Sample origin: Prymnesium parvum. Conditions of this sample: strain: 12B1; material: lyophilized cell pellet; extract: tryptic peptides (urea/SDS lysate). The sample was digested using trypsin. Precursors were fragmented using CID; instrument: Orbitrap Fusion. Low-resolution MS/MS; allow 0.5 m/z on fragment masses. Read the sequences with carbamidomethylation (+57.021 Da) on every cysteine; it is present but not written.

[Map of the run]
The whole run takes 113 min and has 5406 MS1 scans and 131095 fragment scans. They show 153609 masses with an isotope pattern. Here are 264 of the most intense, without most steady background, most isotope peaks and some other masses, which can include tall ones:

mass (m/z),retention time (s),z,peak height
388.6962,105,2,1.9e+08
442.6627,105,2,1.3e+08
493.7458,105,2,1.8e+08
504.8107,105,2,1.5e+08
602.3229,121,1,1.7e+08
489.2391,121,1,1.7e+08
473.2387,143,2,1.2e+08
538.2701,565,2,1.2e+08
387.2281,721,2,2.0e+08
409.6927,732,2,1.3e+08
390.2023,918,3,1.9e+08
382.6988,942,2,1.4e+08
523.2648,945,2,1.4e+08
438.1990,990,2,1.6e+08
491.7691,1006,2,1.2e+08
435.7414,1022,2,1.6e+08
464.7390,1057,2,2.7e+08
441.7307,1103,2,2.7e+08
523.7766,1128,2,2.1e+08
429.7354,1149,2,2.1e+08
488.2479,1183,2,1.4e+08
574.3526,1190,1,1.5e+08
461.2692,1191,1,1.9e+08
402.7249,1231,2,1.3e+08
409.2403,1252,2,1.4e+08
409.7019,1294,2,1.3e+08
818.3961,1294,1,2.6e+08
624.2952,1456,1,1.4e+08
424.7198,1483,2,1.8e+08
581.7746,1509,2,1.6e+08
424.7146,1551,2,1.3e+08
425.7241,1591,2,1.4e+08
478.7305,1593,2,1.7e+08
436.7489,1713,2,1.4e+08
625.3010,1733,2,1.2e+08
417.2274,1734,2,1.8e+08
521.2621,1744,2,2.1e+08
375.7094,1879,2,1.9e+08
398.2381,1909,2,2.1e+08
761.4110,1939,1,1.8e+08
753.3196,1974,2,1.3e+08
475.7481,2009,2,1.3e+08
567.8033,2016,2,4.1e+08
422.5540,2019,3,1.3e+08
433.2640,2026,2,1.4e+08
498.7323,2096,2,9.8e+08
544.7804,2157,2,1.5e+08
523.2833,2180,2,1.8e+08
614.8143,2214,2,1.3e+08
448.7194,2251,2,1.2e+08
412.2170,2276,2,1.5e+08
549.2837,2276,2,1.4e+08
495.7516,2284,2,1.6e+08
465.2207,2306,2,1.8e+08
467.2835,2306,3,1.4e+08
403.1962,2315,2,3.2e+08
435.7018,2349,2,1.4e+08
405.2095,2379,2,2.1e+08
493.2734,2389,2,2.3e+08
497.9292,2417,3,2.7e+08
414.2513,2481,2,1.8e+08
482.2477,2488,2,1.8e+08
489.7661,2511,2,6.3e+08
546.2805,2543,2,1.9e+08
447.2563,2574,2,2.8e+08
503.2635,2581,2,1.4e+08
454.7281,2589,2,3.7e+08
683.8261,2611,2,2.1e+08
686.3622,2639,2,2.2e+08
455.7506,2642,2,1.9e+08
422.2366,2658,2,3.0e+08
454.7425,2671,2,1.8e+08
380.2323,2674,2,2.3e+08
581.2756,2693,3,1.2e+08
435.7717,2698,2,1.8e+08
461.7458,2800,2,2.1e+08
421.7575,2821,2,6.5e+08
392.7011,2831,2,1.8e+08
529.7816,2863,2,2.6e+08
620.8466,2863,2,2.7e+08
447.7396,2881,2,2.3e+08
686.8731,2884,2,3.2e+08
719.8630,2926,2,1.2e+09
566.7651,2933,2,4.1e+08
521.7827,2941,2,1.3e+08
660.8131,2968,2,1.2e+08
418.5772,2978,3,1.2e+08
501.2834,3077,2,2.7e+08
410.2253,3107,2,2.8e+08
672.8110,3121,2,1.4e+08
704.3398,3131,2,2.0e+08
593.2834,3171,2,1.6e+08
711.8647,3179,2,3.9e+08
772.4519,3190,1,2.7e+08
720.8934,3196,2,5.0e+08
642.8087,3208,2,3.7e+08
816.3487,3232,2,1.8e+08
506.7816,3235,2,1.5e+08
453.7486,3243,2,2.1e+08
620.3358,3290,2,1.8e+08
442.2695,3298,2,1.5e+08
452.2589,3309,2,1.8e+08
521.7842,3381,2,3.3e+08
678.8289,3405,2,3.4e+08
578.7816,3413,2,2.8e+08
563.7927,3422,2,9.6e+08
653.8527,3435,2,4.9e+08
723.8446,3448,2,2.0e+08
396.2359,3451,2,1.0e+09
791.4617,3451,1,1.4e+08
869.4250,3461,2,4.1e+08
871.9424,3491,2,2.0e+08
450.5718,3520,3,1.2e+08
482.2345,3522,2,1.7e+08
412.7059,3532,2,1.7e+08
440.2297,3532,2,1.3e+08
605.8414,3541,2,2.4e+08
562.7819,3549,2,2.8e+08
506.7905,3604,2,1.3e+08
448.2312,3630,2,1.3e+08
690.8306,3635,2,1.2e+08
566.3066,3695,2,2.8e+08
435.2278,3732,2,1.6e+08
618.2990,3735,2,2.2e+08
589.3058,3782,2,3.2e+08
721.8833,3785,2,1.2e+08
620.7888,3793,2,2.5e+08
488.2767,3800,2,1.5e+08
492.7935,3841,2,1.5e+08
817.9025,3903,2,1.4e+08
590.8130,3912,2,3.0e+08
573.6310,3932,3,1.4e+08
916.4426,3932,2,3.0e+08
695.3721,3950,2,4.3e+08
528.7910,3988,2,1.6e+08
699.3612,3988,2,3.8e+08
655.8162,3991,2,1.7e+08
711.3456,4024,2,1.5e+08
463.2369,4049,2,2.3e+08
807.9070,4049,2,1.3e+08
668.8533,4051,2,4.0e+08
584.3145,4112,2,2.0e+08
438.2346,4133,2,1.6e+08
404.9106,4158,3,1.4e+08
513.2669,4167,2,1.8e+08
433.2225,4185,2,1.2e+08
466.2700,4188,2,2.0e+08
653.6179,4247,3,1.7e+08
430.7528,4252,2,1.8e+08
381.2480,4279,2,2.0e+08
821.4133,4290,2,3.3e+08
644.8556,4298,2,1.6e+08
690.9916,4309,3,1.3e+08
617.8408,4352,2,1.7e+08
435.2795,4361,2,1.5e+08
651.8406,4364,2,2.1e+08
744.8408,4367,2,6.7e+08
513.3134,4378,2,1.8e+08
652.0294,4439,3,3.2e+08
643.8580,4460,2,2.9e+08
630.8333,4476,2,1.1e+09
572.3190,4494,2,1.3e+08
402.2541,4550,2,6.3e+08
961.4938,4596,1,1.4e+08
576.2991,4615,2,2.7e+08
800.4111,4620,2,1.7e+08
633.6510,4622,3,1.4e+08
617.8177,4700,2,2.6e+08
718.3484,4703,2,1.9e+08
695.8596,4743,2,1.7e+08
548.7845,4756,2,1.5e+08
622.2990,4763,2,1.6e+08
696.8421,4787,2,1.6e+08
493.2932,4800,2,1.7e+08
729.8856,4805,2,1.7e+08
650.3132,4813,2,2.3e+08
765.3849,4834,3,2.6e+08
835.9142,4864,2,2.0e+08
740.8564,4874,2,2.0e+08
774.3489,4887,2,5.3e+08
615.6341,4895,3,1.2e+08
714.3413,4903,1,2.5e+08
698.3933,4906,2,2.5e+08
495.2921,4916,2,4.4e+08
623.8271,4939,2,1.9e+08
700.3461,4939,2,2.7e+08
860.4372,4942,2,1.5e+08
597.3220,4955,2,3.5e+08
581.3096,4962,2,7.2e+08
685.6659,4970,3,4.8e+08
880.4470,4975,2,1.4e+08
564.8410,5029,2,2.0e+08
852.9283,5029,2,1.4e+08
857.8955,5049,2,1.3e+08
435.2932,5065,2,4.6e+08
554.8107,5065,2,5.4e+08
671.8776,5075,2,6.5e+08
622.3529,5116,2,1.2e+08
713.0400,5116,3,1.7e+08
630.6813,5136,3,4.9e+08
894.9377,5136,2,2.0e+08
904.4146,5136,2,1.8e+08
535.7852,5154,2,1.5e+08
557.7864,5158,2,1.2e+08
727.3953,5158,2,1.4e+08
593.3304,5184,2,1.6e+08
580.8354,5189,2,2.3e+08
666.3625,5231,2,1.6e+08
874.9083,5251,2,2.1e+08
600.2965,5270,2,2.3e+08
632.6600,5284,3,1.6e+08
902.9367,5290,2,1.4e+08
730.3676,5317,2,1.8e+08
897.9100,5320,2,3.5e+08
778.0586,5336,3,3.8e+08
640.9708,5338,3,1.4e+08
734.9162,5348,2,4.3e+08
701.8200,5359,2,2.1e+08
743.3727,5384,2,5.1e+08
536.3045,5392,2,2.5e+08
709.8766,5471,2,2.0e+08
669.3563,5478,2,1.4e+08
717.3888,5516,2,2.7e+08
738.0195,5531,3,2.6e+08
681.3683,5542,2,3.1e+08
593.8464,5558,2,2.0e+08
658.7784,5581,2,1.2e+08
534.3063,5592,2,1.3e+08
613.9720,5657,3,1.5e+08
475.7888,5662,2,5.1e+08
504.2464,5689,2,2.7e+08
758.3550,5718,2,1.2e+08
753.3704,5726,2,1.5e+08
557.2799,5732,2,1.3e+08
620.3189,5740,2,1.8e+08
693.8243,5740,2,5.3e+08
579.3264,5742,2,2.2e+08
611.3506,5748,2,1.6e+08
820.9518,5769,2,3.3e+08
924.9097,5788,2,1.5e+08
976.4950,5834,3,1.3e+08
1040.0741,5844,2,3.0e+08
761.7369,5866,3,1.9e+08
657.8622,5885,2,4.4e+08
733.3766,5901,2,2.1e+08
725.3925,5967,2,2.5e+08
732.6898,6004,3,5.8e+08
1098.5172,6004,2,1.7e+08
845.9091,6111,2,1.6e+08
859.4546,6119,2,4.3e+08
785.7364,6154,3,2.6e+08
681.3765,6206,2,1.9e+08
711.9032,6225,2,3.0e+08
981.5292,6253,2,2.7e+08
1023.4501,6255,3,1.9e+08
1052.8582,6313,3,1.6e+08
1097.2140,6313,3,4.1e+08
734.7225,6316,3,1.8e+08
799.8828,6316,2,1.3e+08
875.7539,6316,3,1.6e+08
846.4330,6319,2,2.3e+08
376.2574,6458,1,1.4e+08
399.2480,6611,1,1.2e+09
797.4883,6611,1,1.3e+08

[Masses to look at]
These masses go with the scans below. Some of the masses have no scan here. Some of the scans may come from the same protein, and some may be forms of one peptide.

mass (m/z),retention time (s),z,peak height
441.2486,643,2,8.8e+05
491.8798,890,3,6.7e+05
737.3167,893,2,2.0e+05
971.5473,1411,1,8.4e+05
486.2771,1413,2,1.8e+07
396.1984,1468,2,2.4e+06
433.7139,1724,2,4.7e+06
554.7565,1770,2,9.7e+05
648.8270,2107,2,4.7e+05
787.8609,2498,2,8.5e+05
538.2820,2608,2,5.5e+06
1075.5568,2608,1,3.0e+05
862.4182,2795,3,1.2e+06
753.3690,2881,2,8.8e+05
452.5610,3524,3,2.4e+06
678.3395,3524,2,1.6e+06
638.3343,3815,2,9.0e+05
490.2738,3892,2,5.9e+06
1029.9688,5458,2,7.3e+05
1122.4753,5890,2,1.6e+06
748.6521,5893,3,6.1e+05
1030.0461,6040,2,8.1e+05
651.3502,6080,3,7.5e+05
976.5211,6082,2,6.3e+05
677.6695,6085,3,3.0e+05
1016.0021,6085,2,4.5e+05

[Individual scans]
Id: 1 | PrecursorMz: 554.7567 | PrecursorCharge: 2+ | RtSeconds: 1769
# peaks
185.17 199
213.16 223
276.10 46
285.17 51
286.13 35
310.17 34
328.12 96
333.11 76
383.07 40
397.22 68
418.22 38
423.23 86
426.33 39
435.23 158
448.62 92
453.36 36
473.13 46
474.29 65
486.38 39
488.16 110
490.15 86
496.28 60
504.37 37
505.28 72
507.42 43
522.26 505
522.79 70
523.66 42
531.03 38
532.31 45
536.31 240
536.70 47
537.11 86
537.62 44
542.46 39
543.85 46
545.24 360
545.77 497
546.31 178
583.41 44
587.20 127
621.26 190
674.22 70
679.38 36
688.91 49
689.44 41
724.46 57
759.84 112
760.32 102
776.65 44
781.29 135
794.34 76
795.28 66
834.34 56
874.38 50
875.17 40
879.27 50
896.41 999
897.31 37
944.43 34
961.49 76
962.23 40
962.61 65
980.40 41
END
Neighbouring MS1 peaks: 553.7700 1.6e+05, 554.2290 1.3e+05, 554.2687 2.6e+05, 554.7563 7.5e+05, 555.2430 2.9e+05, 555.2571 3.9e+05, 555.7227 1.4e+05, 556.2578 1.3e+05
Match: VLDCVSCQK
Reliability: firm, 99%
Peak assignments:
ion	m/z
a2	185.17
b2	213.16
b3-18	310.17
b3	328.12
y3-17	418.22
y3	435.23
y7^2	448.62
b4	488.16
y4	522.26
prec-18^2	545.77
b5	587.20
y5	621.26
b6	674.22
y6	781.29
b7	834.34
y7-17	879.27
y7	896.41
y7 iso1	897.31
b8-18	944.43

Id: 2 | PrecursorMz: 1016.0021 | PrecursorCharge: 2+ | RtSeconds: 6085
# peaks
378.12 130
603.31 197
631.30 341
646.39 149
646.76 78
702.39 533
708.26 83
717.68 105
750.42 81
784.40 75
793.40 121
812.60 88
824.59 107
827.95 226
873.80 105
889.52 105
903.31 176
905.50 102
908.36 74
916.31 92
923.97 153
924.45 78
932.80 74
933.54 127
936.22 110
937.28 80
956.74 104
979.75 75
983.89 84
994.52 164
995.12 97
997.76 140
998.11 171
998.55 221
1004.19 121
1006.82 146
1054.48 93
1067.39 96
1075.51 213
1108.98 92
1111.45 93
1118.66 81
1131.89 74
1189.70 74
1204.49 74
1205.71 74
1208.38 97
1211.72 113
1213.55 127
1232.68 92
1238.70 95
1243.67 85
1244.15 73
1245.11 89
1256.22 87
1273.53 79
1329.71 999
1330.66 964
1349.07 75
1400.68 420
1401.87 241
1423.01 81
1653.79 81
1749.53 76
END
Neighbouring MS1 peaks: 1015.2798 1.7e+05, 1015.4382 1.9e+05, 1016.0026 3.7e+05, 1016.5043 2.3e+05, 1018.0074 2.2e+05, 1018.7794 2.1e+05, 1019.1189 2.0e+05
Match: (-17.03)-QHEPGVAPPASALFWSTPR
Reliability: good, 90%
Peak assignments:
ion	m/z
b3	378.12
a6	603.31
b6	631.30
y5	646.39
b7	702.39
y14^2	750.42
y6	793.40
y7-17	889.52
prec-18^2	1006.82
b11	1054.48
y10-17	1118.66
y11	1232.68
b13	1238.70
y12	1329.71
y12 iso1	1330.66
y13	1400.68
y13 iso1	1401.87
y16	1653.79

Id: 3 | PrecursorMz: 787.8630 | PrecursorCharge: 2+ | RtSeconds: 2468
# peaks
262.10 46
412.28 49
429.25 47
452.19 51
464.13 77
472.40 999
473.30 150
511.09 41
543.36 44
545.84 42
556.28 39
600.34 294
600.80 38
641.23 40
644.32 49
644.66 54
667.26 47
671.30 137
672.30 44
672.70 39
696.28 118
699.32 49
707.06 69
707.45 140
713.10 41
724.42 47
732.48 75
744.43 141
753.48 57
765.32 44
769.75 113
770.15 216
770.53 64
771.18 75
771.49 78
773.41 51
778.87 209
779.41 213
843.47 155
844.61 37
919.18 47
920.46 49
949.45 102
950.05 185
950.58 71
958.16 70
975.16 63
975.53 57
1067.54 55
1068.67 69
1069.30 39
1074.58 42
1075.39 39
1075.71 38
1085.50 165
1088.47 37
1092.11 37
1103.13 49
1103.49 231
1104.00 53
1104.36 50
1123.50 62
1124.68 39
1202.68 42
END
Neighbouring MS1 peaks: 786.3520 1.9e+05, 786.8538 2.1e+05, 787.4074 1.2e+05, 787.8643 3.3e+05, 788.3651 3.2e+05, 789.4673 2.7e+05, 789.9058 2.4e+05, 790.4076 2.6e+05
Match: LASTDEDGDAQPLSR
Reliability: firm, 99%
Peak assignments:
ion	m/z
y2	262.10
y4	472.40
y4 iso1	473.30
y5	600.34
y6	671.30
y6 iso1	672.30
y13^2	696.28
b7	732.48
b8-18	771.49
prec-18^2	778.87
y8	843.47
y8 iso1	844.61
b10	975.53
b11-18	1085.50
b11	1103.49
y11	1202.68

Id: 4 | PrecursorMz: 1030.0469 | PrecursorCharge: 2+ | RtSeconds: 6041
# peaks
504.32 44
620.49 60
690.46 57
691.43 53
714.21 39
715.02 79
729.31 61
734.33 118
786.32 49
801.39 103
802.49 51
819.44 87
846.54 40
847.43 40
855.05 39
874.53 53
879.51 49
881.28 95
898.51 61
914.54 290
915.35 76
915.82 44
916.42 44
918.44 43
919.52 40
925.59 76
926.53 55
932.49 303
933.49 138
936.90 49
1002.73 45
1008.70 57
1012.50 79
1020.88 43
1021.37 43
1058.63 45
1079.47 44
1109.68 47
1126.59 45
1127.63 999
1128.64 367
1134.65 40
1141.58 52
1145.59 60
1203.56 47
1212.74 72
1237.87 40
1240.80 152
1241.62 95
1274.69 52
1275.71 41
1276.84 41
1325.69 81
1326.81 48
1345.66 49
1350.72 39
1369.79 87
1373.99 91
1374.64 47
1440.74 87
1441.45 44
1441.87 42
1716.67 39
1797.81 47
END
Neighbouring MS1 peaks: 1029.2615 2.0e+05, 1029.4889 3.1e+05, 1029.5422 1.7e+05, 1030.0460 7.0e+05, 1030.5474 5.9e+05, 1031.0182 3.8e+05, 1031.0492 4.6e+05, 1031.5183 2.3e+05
Match: TYILQAELPEGDTLATVPK
Reliability: good, 90%
Peak assignments:
ion	m/z
b6	690.46
b7-18	801.39
b7	819.44
b8-18	914.54
b8-18 iso1	915.35
b8	932.49
b8 iso1	933.49
y11-18	1109.68
y11	1127.63
y11 iso1	1128.64
b10-17	1141.58
y12	1240.80
y12 iso1	1241.62
y13	1369.79
y14	1440.74

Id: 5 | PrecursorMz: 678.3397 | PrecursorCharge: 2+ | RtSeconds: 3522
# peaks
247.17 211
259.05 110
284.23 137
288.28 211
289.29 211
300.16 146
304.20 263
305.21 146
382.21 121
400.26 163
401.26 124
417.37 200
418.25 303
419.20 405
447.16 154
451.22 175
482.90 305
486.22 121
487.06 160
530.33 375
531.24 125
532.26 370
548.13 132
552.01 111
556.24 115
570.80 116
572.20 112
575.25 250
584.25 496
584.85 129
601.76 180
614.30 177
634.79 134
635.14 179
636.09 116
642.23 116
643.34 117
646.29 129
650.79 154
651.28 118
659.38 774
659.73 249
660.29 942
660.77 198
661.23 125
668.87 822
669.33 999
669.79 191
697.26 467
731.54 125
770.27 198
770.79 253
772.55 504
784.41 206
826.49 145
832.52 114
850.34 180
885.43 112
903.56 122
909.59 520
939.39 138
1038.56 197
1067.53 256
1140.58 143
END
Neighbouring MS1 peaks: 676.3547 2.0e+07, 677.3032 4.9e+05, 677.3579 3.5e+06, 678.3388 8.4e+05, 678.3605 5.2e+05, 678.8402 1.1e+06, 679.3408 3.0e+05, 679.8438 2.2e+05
Match: STEEHLELLER
Reliability: firm, 99%
Peak assignments:
ion	m/z
b3-18	300.16
y2	304.20
y3-17	400.26
y3	417.37
a4	419.20
b4	447.16
y4	530.33
y4 iso1	531.24
a5	556.24
b5	584.25
y5	659.38
prec-18^2	669.33
b6	697.26
y6	772.55
b7	826.49
y7	909.59
b8	939.39
y8	1038.56

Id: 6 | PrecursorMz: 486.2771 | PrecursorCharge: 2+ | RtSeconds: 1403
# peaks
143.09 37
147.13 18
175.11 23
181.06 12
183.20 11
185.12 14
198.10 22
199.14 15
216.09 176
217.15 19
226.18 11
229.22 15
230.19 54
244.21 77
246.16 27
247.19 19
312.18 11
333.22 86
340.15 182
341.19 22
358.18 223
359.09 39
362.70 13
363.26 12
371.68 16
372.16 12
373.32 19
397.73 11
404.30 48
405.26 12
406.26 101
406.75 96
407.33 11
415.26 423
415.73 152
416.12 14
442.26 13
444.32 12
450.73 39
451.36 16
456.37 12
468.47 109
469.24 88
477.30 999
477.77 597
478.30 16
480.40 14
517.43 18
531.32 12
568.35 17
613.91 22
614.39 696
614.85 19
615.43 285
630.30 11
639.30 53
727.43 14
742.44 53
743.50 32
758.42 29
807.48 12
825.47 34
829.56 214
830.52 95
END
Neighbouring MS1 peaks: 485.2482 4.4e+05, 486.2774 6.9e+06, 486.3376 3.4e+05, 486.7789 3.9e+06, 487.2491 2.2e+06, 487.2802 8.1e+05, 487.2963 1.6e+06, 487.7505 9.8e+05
Match: AASQPIASVK
Reliability: firm, 99%
Peak assignments:
ion	m/z
b2	143.09
b3	230.19
y2	246.16
y3	333.22
b4-18	340.15
b4	358.18
b4 iso1	359.09
y4	404.30
y4 iso1	405.26
y8-18^2	406.26
y8^2	415.26
y9^2	450.73
prec-18^2	477.30
y6	614.39
b7	639.30
y7	742.44
y7 iso1	743.50
b9	825.47
y8	829.56
y8 iso1	830.52

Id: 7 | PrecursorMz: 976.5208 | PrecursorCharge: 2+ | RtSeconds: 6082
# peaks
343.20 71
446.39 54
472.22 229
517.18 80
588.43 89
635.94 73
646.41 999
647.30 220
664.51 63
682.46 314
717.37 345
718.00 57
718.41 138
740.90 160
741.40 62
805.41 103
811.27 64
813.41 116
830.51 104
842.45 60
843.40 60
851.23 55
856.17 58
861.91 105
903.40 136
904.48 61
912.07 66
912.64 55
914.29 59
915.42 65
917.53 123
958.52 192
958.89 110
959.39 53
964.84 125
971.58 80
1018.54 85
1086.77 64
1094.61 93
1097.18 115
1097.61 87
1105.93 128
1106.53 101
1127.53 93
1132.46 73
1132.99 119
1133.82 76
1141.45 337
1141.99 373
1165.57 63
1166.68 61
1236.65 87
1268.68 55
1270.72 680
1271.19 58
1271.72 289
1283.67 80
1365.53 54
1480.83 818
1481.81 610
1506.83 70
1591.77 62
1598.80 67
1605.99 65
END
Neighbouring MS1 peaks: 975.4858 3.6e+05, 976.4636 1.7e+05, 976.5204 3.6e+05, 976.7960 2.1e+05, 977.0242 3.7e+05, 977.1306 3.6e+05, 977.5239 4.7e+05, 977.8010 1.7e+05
Match: TQLEPLPSDGAALAAAVTAR
Reliability: firm, 99%
Peak assignments:
ion	m/z
b3	343.20
y4	446.39
b4	472.22
y5	517.18
y6	588.43
y14^2	635.94
b6-18	664.51
b6	682.46
y16^2	740.90
y17^2	805.41
y9	843.40
y18^2	861.91
y11	971.58
y12	1086.77
y14	1270.72
y16	1480.83
y16 iso1	1481.81
b16	1506.83
y17-18	1591.77
b17	1605.99

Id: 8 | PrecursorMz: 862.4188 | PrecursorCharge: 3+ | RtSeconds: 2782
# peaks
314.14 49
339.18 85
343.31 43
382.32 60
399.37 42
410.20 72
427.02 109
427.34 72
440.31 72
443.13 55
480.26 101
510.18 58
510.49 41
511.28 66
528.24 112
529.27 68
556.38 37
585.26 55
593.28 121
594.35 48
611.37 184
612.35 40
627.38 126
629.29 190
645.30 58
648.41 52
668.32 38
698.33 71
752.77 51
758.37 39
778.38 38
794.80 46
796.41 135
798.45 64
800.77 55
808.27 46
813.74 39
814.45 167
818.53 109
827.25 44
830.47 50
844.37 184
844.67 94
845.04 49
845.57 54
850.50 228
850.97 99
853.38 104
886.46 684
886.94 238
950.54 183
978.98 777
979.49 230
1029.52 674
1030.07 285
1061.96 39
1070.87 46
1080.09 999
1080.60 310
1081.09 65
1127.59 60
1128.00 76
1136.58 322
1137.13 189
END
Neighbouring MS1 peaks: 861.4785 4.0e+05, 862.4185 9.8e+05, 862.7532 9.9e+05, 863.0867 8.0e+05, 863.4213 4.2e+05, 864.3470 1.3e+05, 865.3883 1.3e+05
Match: GGAQLTTGQPAVSTGSTGEAEGERPAR
Reliability: good, 90%
Peak assignments:
ion	m/z
b4	314.14
b5-17	410.20
b5	427.02
b6-18	510.18
b6-17	511.28
b6	528.24
b7-18 or y5-17	611.37
b7	629.29
b9-18 or y7-18	796.41
y7 or b9	814.45
b19^2	850.97
y18^2 or b20^2	886.46
y19^2	950.54
y20^2	978.98
y21^2	1029.52
y22^2	1080.09
y23^2	1136.58

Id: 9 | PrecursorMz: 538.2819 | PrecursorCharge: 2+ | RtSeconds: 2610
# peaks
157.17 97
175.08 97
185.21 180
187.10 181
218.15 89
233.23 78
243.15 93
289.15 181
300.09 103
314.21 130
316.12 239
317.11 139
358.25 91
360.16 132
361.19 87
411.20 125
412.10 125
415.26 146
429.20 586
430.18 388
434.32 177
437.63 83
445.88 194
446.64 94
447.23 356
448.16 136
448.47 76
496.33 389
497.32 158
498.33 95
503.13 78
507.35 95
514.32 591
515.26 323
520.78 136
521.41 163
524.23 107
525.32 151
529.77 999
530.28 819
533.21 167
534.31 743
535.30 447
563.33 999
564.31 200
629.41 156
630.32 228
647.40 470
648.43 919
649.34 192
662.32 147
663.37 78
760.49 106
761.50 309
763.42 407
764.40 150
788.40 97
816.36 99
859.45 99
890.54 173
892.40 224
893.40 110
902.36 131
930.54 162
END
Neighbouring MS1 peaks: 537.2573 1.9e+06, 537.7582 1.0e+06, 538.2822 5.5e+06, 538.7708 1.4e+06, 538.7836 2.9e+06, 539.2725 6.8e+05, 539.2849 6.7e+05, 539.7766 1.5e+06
Match: ADELLSSAAAK
Reliability: firm, 99%
Peak assignments:
ion	m/z
b2	187.10
y2	218.15
y3	289.15
b3	316.12
y4	360.16
b4-18	411.20
b4	429.20
y5	447.23
y5 iso1	448.16
y10^2	503.13
b5-18	524.23
prec-18^2	529.77
y6	534.31
b6 or y7-18	629.41
y7-17	630.32
y7	647.40
y8	760.49

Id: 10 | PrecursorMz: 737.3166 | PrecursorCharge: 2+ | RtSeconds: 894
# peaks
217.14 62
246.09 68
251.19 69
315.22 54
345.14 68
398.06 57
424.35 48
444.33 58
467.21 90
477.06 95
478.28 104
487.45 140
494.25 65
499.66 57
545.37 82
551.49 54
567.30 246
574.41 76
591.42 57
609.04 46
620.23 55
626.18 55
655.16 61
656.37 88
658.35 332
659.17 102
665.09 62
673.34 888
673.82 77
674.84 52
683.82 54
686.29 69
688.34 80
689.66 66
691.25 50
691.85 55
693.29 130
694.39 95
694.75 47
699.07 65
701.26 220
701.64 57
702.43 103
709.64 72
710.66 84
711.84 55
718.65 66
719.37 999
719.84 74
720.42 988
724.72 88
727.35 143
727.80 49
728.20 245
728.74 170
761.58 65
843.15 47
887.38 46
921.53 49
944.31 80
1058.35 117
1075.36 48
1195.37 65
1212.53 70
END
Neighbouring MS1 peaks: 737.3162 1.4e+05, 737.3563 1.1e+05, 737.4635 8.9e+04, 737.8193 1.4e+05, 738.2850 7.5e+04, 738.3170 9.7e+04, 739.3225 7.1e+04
Match: ASSGINGCCPAHSR
Reliability: firm, 99%
Peak assignments:
ion	m/z
b3	246.09
b5-18	398.06
y7^2	444.33
y5	567.30
y12^2	658.35
y6	727.35
prec-18^2	728.20
y7	887.38
y8	944.31
y9	1058.35
b11	1075.36
b12-17	1195.37
b12	1212.53

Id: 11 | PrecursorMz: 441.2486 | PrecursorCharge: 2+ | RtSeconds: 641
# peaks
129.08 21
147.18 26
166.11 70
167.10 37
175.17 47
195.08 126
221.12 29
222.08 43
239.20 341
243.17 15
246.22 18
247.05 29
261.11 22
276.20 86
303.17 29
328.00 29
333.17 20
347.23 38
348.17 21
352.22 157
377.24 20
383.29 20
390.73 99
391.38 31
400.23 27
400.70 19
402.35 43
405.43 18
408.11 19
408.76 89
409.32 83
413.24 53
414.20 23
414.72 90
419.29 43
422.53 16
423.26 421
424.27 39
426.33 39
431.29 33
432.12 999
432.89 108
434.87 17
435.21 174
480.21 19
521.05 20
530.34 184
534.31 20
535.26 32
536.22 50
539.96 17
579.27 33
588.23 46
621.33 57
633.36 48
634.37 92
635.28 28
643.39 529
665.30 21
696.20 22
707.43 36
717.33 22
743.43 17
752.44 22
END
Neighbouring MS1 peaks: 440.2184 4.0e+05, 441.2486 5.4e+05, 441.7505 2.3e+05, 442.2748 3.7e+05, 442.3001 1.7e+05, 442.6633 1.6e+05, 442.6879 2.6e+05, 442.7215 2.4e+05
Match: THLQVQR
Reliability: firm, 99%
Peak assignments:
ion	m/z
y1	175.17
b2-18	221.12
b2	239.20
y2	303.17
b3	352.22
y6^2	390.73
y3	402.35
prec-18^2	432.12
y4	530.34
b5	579.27
y5	643.39
b6	707.43

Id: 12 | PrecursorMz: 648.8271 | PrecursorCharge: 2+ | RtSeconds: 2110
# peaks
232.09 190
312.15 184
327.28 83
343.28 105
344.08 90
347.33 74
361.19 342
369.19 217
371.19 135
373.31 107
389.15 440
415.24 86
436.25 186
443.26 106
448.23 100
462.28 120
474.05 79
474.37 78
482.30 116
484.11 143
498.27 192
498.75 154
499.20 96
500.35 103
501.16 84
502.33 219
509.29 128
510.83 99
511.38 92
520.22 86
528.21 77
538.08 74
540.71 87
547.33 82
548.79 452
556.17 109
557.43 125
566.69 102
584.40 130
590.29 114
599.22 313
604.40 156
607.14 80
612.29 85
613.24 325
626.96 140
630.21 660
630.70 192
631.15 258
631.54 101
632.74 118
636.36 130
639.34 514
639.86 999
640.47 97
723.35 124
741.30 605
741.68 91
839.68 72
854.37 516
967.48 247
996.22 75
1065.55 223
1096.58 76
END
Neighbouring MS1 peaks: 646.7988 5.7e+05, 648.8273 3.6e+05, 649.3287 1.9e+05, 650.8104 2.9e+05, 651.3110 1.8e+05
Match: VTELLQDEHGR
Reliability: firm, 99%
Peak assignments:
ion	m/z
y2	232.09
b3-18	312.15
y3	369.19
y6^2	371.19
a4	415.24
b4	443.26
y4	498.27
y9^2	548.79
b5	556.17
y10^2	599.22
y5	613.24
prec-18^2	639.86
y6	741.30
y7	854.37
y8	967.48
b9	1065.55
y9	1096.58

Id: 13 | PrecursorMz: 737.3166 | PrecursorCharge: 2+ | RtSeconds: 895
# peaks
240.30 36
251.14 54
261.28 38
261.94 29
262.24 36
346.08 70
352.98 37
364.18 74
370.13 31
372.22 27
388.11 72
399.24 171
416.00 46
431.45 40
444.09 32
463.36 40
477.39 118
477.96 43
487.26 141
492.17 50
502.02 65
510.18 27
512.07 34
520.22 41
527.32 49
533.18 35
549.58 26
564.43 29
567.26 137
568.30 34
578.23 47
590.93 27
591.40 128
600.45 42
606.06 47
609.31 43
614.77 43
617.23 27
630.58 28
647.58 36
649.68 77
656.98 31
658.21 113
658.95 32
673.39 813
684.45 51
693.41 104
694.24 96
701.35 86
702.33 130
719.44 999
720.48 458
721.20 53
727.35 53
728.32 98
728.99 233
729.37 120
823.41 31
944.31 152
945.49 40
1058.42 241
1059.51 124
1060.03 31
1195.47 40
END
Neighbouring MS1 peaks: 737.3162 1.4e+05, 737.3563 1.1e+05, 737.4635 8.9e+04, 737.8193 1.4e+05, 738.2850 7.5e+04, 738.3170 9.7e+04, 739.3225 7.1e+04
The same precursor as scan 10 and at about the same time. Shared peaks include that scan's y5, y6, y8, y9 and y12^2.
Match: ASSGINGCCPAHSR
Reliability: firm, 99%
Peak assignments:
ion	m/z
y2	261.94
a5	388.11
y3	399.24
y5	567.26
y5 iso1	568.30
y11^2	614.77
y12^2	658.21
y6	727.35
prec-18^2	728.32
b8-18	729.37
y8	944.31
y8 iso1	945.49
y9	1058.42
y9 iso1	1059.51
b12-17	1195.47

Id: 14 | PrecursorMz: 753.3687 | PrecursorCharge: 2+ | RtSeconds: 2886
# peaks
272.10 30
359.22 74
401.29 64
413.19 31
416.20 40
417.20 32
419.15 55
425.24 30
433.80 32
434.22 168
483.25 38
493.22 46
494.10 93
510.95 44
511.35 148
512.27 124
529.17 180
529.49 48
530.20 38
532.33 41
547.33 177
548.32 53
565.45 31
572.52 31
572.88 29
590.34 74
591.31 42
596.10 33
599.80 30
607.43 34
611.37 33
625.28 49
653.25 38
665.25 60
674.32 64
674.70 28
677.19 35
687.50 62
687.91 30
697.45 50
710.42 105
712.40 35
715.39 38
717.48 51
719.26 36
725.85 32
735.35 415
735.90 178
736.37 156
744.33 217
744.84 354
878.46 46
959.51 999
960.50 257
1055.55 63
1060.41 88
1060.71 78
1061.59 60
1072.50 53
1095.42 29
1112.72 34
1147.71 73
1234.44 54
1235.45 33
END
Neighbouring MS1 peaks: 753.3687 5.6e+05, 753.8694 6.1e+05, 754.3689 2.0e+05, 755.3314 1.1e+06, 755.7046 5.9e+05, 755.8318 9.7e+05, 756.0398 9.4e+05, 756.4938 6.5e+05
Match: SALSSTPANSGVCVR
Reliability: firm, 99%
Peak assignments:
ion	m/z
b3	272.10
b4	359.22
y3-18	416.20
y3	434.22
b6-18	529.17
b6	547.33
b6 iso1	548.32
y5	590.34
b8-18	697.45
b8	715.39
prec-18^2	744.84
y9	959.51
y9 iso1	960.50
b12-17	1055.55
y10	1060.41
b12	1072.50
y11	1147.71

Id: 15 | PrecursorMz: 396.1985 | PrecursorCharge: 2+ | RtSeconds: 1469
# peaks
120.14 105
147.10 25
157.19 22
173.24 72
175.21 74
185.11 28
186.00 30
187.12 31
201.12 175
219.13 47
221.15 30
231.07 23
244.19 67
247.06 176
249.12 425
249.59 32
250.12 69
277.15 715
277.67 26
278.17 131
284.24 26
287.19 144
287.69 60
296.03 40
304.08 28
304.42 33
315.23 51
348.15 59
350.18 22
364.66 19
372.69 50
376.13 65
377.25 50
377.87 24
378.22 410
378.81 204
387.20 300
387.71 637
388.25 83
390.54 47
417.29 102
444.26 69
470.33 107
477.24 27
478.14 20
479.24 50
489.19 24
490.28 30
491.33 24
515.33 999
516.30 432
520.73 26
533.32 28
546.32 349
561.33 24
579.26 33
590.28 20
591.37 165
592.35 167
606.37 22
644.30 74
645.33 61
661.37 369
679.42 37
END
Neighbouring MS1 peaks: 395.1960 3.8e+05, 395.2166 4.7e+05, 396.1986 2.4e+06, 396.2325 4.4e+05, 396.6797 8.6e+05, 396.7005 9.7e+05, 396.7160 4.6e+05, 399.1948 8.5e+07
Match: FEAEAPK
Reliability: firm, 99%
Peak assignments:
ion	m/z
y1	147.10
y2	244.19
a2	249.12
b2	277.15
y3	315.23
b3	348.15
prec-18^2	387.20
y4	444.26
b4	477.24
y5	515.33
y5 iso1	516.30
y6	644.30

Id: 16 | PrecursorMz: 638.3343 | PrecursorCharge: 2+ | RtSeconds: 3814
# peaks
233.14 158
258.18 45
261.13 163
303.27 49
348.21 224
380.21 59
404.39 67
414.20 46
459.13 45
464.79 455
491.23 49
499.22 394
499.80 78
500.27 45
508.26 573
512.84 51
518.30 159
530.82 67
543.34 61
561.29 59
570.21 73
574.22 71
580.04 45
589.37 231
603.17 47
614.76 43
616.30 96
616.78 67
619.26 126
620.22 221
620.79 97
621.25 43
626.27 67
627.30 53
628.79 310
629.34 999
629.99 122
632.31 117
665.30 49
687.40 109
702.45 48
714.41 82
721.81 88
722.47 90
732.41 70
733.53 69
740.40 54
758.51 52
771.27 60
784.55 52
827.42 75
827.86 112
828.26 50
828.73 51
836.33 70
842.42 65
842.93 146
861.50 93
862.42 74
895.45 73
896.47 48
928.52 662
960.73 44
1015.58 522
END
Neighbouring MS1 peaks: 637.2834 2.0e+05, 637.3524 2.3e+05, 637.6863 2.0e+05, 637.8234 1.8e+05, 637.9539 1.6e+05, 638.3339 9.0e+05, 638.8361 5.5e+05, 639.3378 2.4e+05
Match: LFSPEIANTQR
Reliability: firm, 99%
Peak assignments:
ion	m/z
a2	233.14
b2	261.13
y2	303.27
b3	348.21
y3	404.39
y8^2	464.79
y9^2	508.26
y4	518.30
b5	574.22
y5	589.37
prec-18^2	629.34
b6	687.40
y6	702.45
b7-18	740.40
b7	758.51
y8	928.52
y9	1015.58

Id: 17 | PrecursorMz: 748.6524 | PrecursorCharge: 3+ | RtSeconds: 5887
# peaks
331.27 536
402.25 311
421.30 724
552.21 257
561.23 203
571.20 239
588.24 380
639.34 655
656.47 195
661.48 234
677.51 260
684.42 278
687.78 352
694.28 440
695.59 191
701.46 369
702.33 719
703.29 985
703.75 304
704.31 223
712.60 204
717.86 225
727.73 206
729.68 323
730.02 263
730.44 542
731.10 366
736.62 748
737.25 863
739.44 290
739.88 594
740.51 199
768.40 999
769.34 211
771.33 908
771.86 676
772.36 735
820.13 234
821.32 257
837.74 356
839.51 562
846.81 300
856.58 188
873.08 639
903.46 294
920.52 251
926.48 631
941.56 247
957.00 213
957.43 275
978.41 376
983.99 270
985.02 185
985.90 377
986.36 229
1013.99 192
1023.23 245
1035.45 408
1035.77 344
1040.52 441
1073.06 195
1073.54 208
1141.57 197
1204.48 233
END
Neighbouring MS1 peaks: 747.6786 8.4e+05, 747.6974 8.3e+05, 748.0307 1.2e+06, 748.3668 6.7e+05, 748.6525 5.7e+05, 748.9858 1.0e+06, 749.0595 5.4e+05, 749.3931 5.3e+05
Match: AATTGDADPSDAMNSAESMFVR
Reliability: firm, 99%
Peak assignments:
ion	m/z
b5	402.25
y3	421.30
y4	552.21
b7	588.24
y5	639.34
b15-18^2	694.28
b15^2	703.75
b16-18^2	730.02
y6	768.40
y6 iso1	769.34
y14^2	771.33
y7	839.51
b18^2	846.81
b19-18^2	903.46
y8	926.48
y18-18^2	941.56
b20^2	985.90
b21^2	1035.45
y9	1040.52
b12	1073.54
b13	1204.48

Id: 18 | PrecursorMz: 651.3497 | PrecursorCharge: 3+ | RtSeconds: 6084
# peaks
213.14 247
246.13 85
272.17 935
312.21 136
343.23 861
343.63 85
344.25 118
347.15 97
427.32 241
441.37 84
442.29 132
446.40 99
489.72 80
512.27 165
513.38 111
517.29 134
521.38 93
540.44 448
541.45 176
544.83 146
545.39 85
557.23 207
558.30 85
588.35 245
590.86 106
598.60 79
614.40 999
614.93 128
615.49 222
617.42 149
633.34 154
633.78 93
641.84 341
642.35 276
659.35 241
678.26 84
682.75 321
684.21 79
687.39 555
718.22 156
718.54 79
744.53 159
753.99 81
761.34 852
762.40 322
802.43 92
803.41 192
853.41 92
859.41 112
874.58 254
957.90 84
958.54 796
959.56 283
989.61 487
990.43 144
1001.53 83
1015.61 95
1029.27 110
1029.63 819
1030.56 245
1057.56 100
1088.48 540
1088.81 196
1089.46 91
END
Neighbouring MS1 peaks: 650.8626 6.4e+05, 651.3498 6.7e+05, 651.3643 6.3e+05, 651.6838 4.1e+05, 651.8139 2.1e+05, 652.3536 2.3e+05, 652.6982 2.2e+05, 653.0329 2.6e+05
The same neutral mass as scan 7, in a different charge state and at about the same time. Recurring here: scan 7's b3, y4, y5 and y6.
Match: TQLEPLPSDGAALAAAVTAR
Reliability: good, 90%
Peak assignments:
ion	m/z
b2-17	213.14
y2	246.13
b3	343.23
y3	347.15
y4	446.40
y5	517.29
y6	588.35
b12^2	590.86
y7-17	642.35
y7	659.35
b14^2	682.75
y15-17^2	684.21
b15^2	718.54
b16^2	753.99
b7-18	761.34
b7-18 iso1	762.40
b17^2	803.41

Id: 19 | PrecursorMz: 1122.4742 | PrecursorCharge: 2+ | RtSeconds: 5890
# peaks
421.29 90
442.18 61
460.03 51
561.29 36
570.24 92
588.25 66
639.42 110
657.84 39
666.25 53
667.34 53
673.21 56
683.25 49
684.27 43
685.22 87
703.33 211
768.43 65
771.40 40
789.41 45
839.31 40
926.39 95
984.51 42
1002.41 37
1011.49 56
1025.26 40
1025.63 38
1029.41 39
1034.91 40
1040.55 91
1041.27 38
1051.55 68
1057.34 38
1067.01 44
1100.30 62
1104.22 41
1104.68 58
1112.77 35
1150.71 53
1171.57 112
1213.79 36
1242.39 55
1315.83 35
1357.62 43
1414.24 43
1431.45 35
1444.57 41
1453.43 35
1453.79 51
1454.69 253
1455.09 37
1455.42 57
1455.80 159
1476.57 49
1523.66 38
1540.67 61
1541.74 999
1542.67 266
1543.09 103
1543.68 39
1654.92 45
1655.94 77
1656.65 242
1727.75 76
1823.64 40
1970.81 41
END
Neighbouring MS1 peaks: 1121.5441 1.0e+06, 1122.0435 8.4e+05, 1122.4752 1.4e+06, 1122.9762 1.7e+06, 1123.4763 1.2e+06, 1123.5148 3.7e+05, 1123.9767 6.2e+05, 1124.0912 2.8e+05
The same neutral mass as scan 17, in a different charge state and at about the same time. The peaks in common include that scan's b7, y3, y5, y6, y7, y8, y9 and y14^2.
Match: AATTGDADPSDAMNSAESMFVR
Reliability: firm, 99%
Peak assignments:
ion	m/z
y3	421.29
b7-18	570.24
b7	588.25
y5	639.42
b8-18	685.22
b8	703.33
y6	768.43
y14^2	771.40
y7	839.31
y8	926.39
b11-18	984.51
b11	1002.41
y9	1040.55
y20^2	1051.55
y10	1171.57
y12	1357.62
y13	1444.57
b16	1476.57
y14-18	1523.66
y14	1541.74
y14 iso1	1542.67
y15	1656.65
y16	1727.75
b19	1823.64
b20	1970.81

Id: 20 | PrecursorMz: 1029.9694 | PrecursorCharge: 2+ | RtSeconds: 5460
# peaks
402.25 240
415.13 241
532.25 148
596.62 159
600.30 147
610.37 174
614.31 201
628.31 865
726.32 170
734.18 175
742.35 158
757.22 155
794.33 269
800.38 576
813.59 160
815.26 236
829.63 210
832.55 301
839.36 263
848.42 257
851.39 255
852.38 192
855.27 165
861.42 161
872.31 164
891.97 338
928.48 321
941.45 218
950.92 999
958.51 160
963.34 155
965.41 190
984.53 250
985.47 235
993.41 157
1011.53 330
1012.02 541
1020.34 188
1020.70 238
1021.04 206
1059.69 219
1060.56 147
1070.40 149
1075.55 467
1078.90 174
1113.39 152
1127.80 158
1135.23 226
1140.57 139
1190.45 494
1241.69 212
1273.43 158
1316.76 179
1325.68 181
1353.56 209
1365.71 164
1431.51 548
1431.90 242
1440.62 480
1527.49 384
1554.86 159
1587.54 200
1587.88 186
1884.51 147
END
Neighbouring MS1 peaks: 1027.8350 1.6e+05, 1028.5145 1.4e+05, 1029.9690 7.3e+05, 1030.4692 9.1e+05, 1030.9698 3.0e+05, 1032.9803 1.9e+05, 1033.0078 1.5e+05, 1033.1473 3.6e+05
Match: GTPYLSSYDFGAGDPEAGVR
Reliability: firm, 99%
Peak assignments:
ion	m/z
y4	402.25
b5	532.25
y6-18	610.37
y6	628.31
y7-17	726.32
y8	800.38
b8-18	851.39
y10	928.48
y18^2	950.92
b9	984.53
prec-18^2	1021.04
y11	1075.55
b10-18	1113.39
y12	1190.45
y13	1353.56
b14	1431.51
y14	1440.62
y15	1527.49

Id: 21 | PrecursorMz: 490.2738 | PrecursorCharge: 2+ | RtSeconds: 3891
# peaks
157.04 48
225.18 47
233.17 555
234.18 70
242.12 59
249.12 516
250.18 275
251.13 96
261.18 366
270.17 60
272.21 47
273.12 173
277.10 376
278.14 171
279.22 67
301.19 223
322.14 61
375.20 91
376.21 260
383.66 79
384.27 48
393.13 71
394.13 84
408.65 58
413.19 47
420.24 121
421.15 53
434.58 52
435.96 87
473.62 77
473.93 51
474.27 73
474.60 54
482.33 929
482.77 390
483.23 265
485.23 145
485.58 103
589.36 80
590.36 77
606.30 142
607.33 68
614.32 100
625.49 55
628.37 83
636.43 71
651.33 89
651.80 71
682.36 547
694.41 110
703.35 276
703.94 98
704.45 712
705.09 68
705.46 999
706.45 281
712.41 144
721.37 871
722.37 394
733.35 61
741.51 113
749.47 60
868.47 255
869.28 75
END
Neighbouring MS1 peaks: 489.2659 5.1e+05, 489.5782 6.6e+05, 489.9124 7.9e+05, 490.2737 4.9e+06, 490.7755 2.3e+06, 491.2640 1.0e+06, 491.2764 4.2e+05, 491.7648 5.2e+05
Match: no peptide assigned

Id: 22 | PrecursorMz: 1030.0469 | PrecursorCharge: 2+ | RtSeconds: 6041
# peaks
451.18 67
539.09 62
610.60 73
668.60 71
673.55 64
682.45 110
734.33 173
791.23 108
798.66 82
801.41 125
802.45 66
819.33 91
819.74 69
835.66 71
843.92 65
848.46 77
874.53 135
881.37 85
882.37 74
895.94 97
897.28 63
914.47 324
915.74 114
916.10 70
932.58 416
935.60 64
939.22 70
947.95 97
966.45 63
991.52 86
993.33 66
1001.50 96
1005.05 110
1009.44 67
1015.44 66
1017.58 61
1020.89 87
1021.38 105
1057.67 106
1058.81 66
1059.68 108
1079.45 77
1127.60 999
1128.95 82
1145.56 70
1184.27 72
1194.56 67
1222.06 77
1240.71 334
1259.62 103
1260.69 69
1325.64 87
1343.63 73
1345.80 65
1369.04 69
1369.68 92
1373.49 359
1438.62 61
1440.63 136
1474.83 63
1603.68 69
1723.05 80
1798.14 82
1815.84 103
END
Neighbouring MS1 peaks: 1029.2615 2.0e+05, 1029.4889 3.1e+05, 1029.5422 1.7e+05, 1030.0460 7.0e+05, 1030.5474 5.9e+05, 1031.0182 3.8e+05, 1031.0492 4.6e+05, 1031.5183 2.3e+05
The same precursor as scan 4 and at about the same time. Recurring here: scan 4's b7, b8, y11, y12, y13 and y14.
Match: TYILQAELPEGDTLATVPK
Reliability: good, 90%
Peak assignments:
ion	m/z
y9^2	451.18
a7	791.23
b7-18	801.41
b7	819.33
b8-18	914.47
b8	932.58
a9	1001.50
prec-18^2	1020.89
y11	1127.60
y12	1240.71
y13	1369.68
y14	1440.63
b17	1815.84

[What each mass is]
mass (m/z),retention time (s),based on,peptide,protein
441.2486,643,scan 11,THLQVQR,Nuclear pore complex protein (A0AB34IFZ5)
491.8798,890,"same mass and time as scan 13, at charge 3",ASSGINGCCPAHSR,Cytochrome b5 heme-binding domain-containing protein (A0AB34KB47)
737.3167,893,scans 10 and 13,ASSGINGCCPAHSR,Cytochrome b5 heme-binding domain-containing protein (A0AB34KB47)
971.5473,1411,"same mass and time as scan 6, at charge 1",AASQPIASVK,Formate/nitrite transporter (A0AB34J533)
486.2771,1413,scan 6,AASQPIASVK,Formate/nitrite transporter (A0AB34J533)
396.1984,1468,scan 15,FEAEAPK,Uncharacterized protein (A0AB34JFN8)
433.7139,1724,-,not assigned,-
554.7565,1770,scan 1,VLDCVSCQK,Cytochrome b5 heme-binding domain-containing protein (A0AB34KB47)
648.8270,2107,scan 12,VTELLQDEHGR,Cytochrome b5 heme-binding domain-containing protein (A0AB34KB47)
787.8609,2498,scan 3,LASTDEDGDAQPLSR,G domain-containing protein (A0AB34IUU7)
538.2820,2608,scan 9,ADELLSSAAAK,Uncharacterized protein (A0AB34JFN8)
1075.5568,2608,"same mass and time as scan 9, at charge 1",ADELLSSAAAK,Uncharacterized protein (A0AB34JFN8)
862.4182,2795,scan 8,GGAQLTTGQPAVSTGSTGEAEGERPAR,Uncharacterized protein (A0AB34JBU8)
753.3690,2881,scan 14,SALSSTPANSGVCVR,Nuclear pore complex protein (A0AB34IFZ5)
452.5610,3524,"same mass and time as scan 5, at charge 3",STEEHLELLER,Uncharacterized protein (A0AB34JBU8)
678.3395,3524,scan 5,STEEHLELLER,Uncharacterized protein (A0AB34JBU8)
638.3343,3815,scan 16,LFSPEIANTQR,Cytochrome b5 heme-binding domain-containing protein (A0AB34KB47)
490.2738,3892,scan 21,not assigned,-
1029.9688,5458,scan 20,GTPYLSSYDFGAGDPEAGVR,Cytochrome b5 heme-binding domain-containing protein (A0AB34KB47)
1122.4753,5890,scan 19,AATTGDADPSDAMNSAESMFVR,Uncharacterized protein (A0AB34JFN8)
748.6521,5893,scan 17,AATTGDADPSDAMNSAESMFVR,Uncharacterized protein (A0AB34JFN8)
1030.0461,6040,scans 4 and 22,TYILQAELPEGDTLATVPK,PsbP C-terminal domain-containing protein (A0AB34JTD6)
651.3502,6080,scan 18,TQLEPLPSDGAALAAAVTAR,Nuclear pore complex protein (A0AB34IFZ5)
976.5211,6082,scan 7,TQLEPLPSDGAALAAAVTAR,Nuclear pore complex protein (A0AB34IFZ5)
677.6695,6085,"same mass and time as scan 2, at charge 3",(-17.03)-QHEPGVAPPASALFWSTPR,Uncharacterized protein (A0AB34JBU8)
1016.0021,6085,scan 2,(-17.03)-QHEPGVAPPASALFWSTPR,Uncharacterized protein (A0AB34JBU8)

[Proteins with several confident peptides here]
- Scans 1, 10, 12, 13, 16 and 20: 5 peptides of Cytochrome b5 heme-binding domain-containing protein (AB1Y20_001337, A0AB34KB47). These scans cover residues 279-298, 352-360, 422-432, 594-607 and 708-718 of its 1132 residues.
- Scans 2, 5 and 8: 3 peptides of Uncharacterized protein (AB1Y20_002960, A0AB34JBU8). These scans cover residues 140-150, 154-172 and 437-463 of its 952 residues.
- Scans 7, 11, 14 and 18: 3 peptides of Nuclear pore complex protein (AB1Y20_014351, A0AB34IFZ5). These scans cover residues 167-181, 688-707 and 798-804 of its 1069 residues.
- Scans 9, 15, 17 and 19: 3 peptides of Uncharacterized protein (AB1Y20_021944, A0AB34JFN8). These scans cover residues 86-103 and 148-169 of its 305 residues.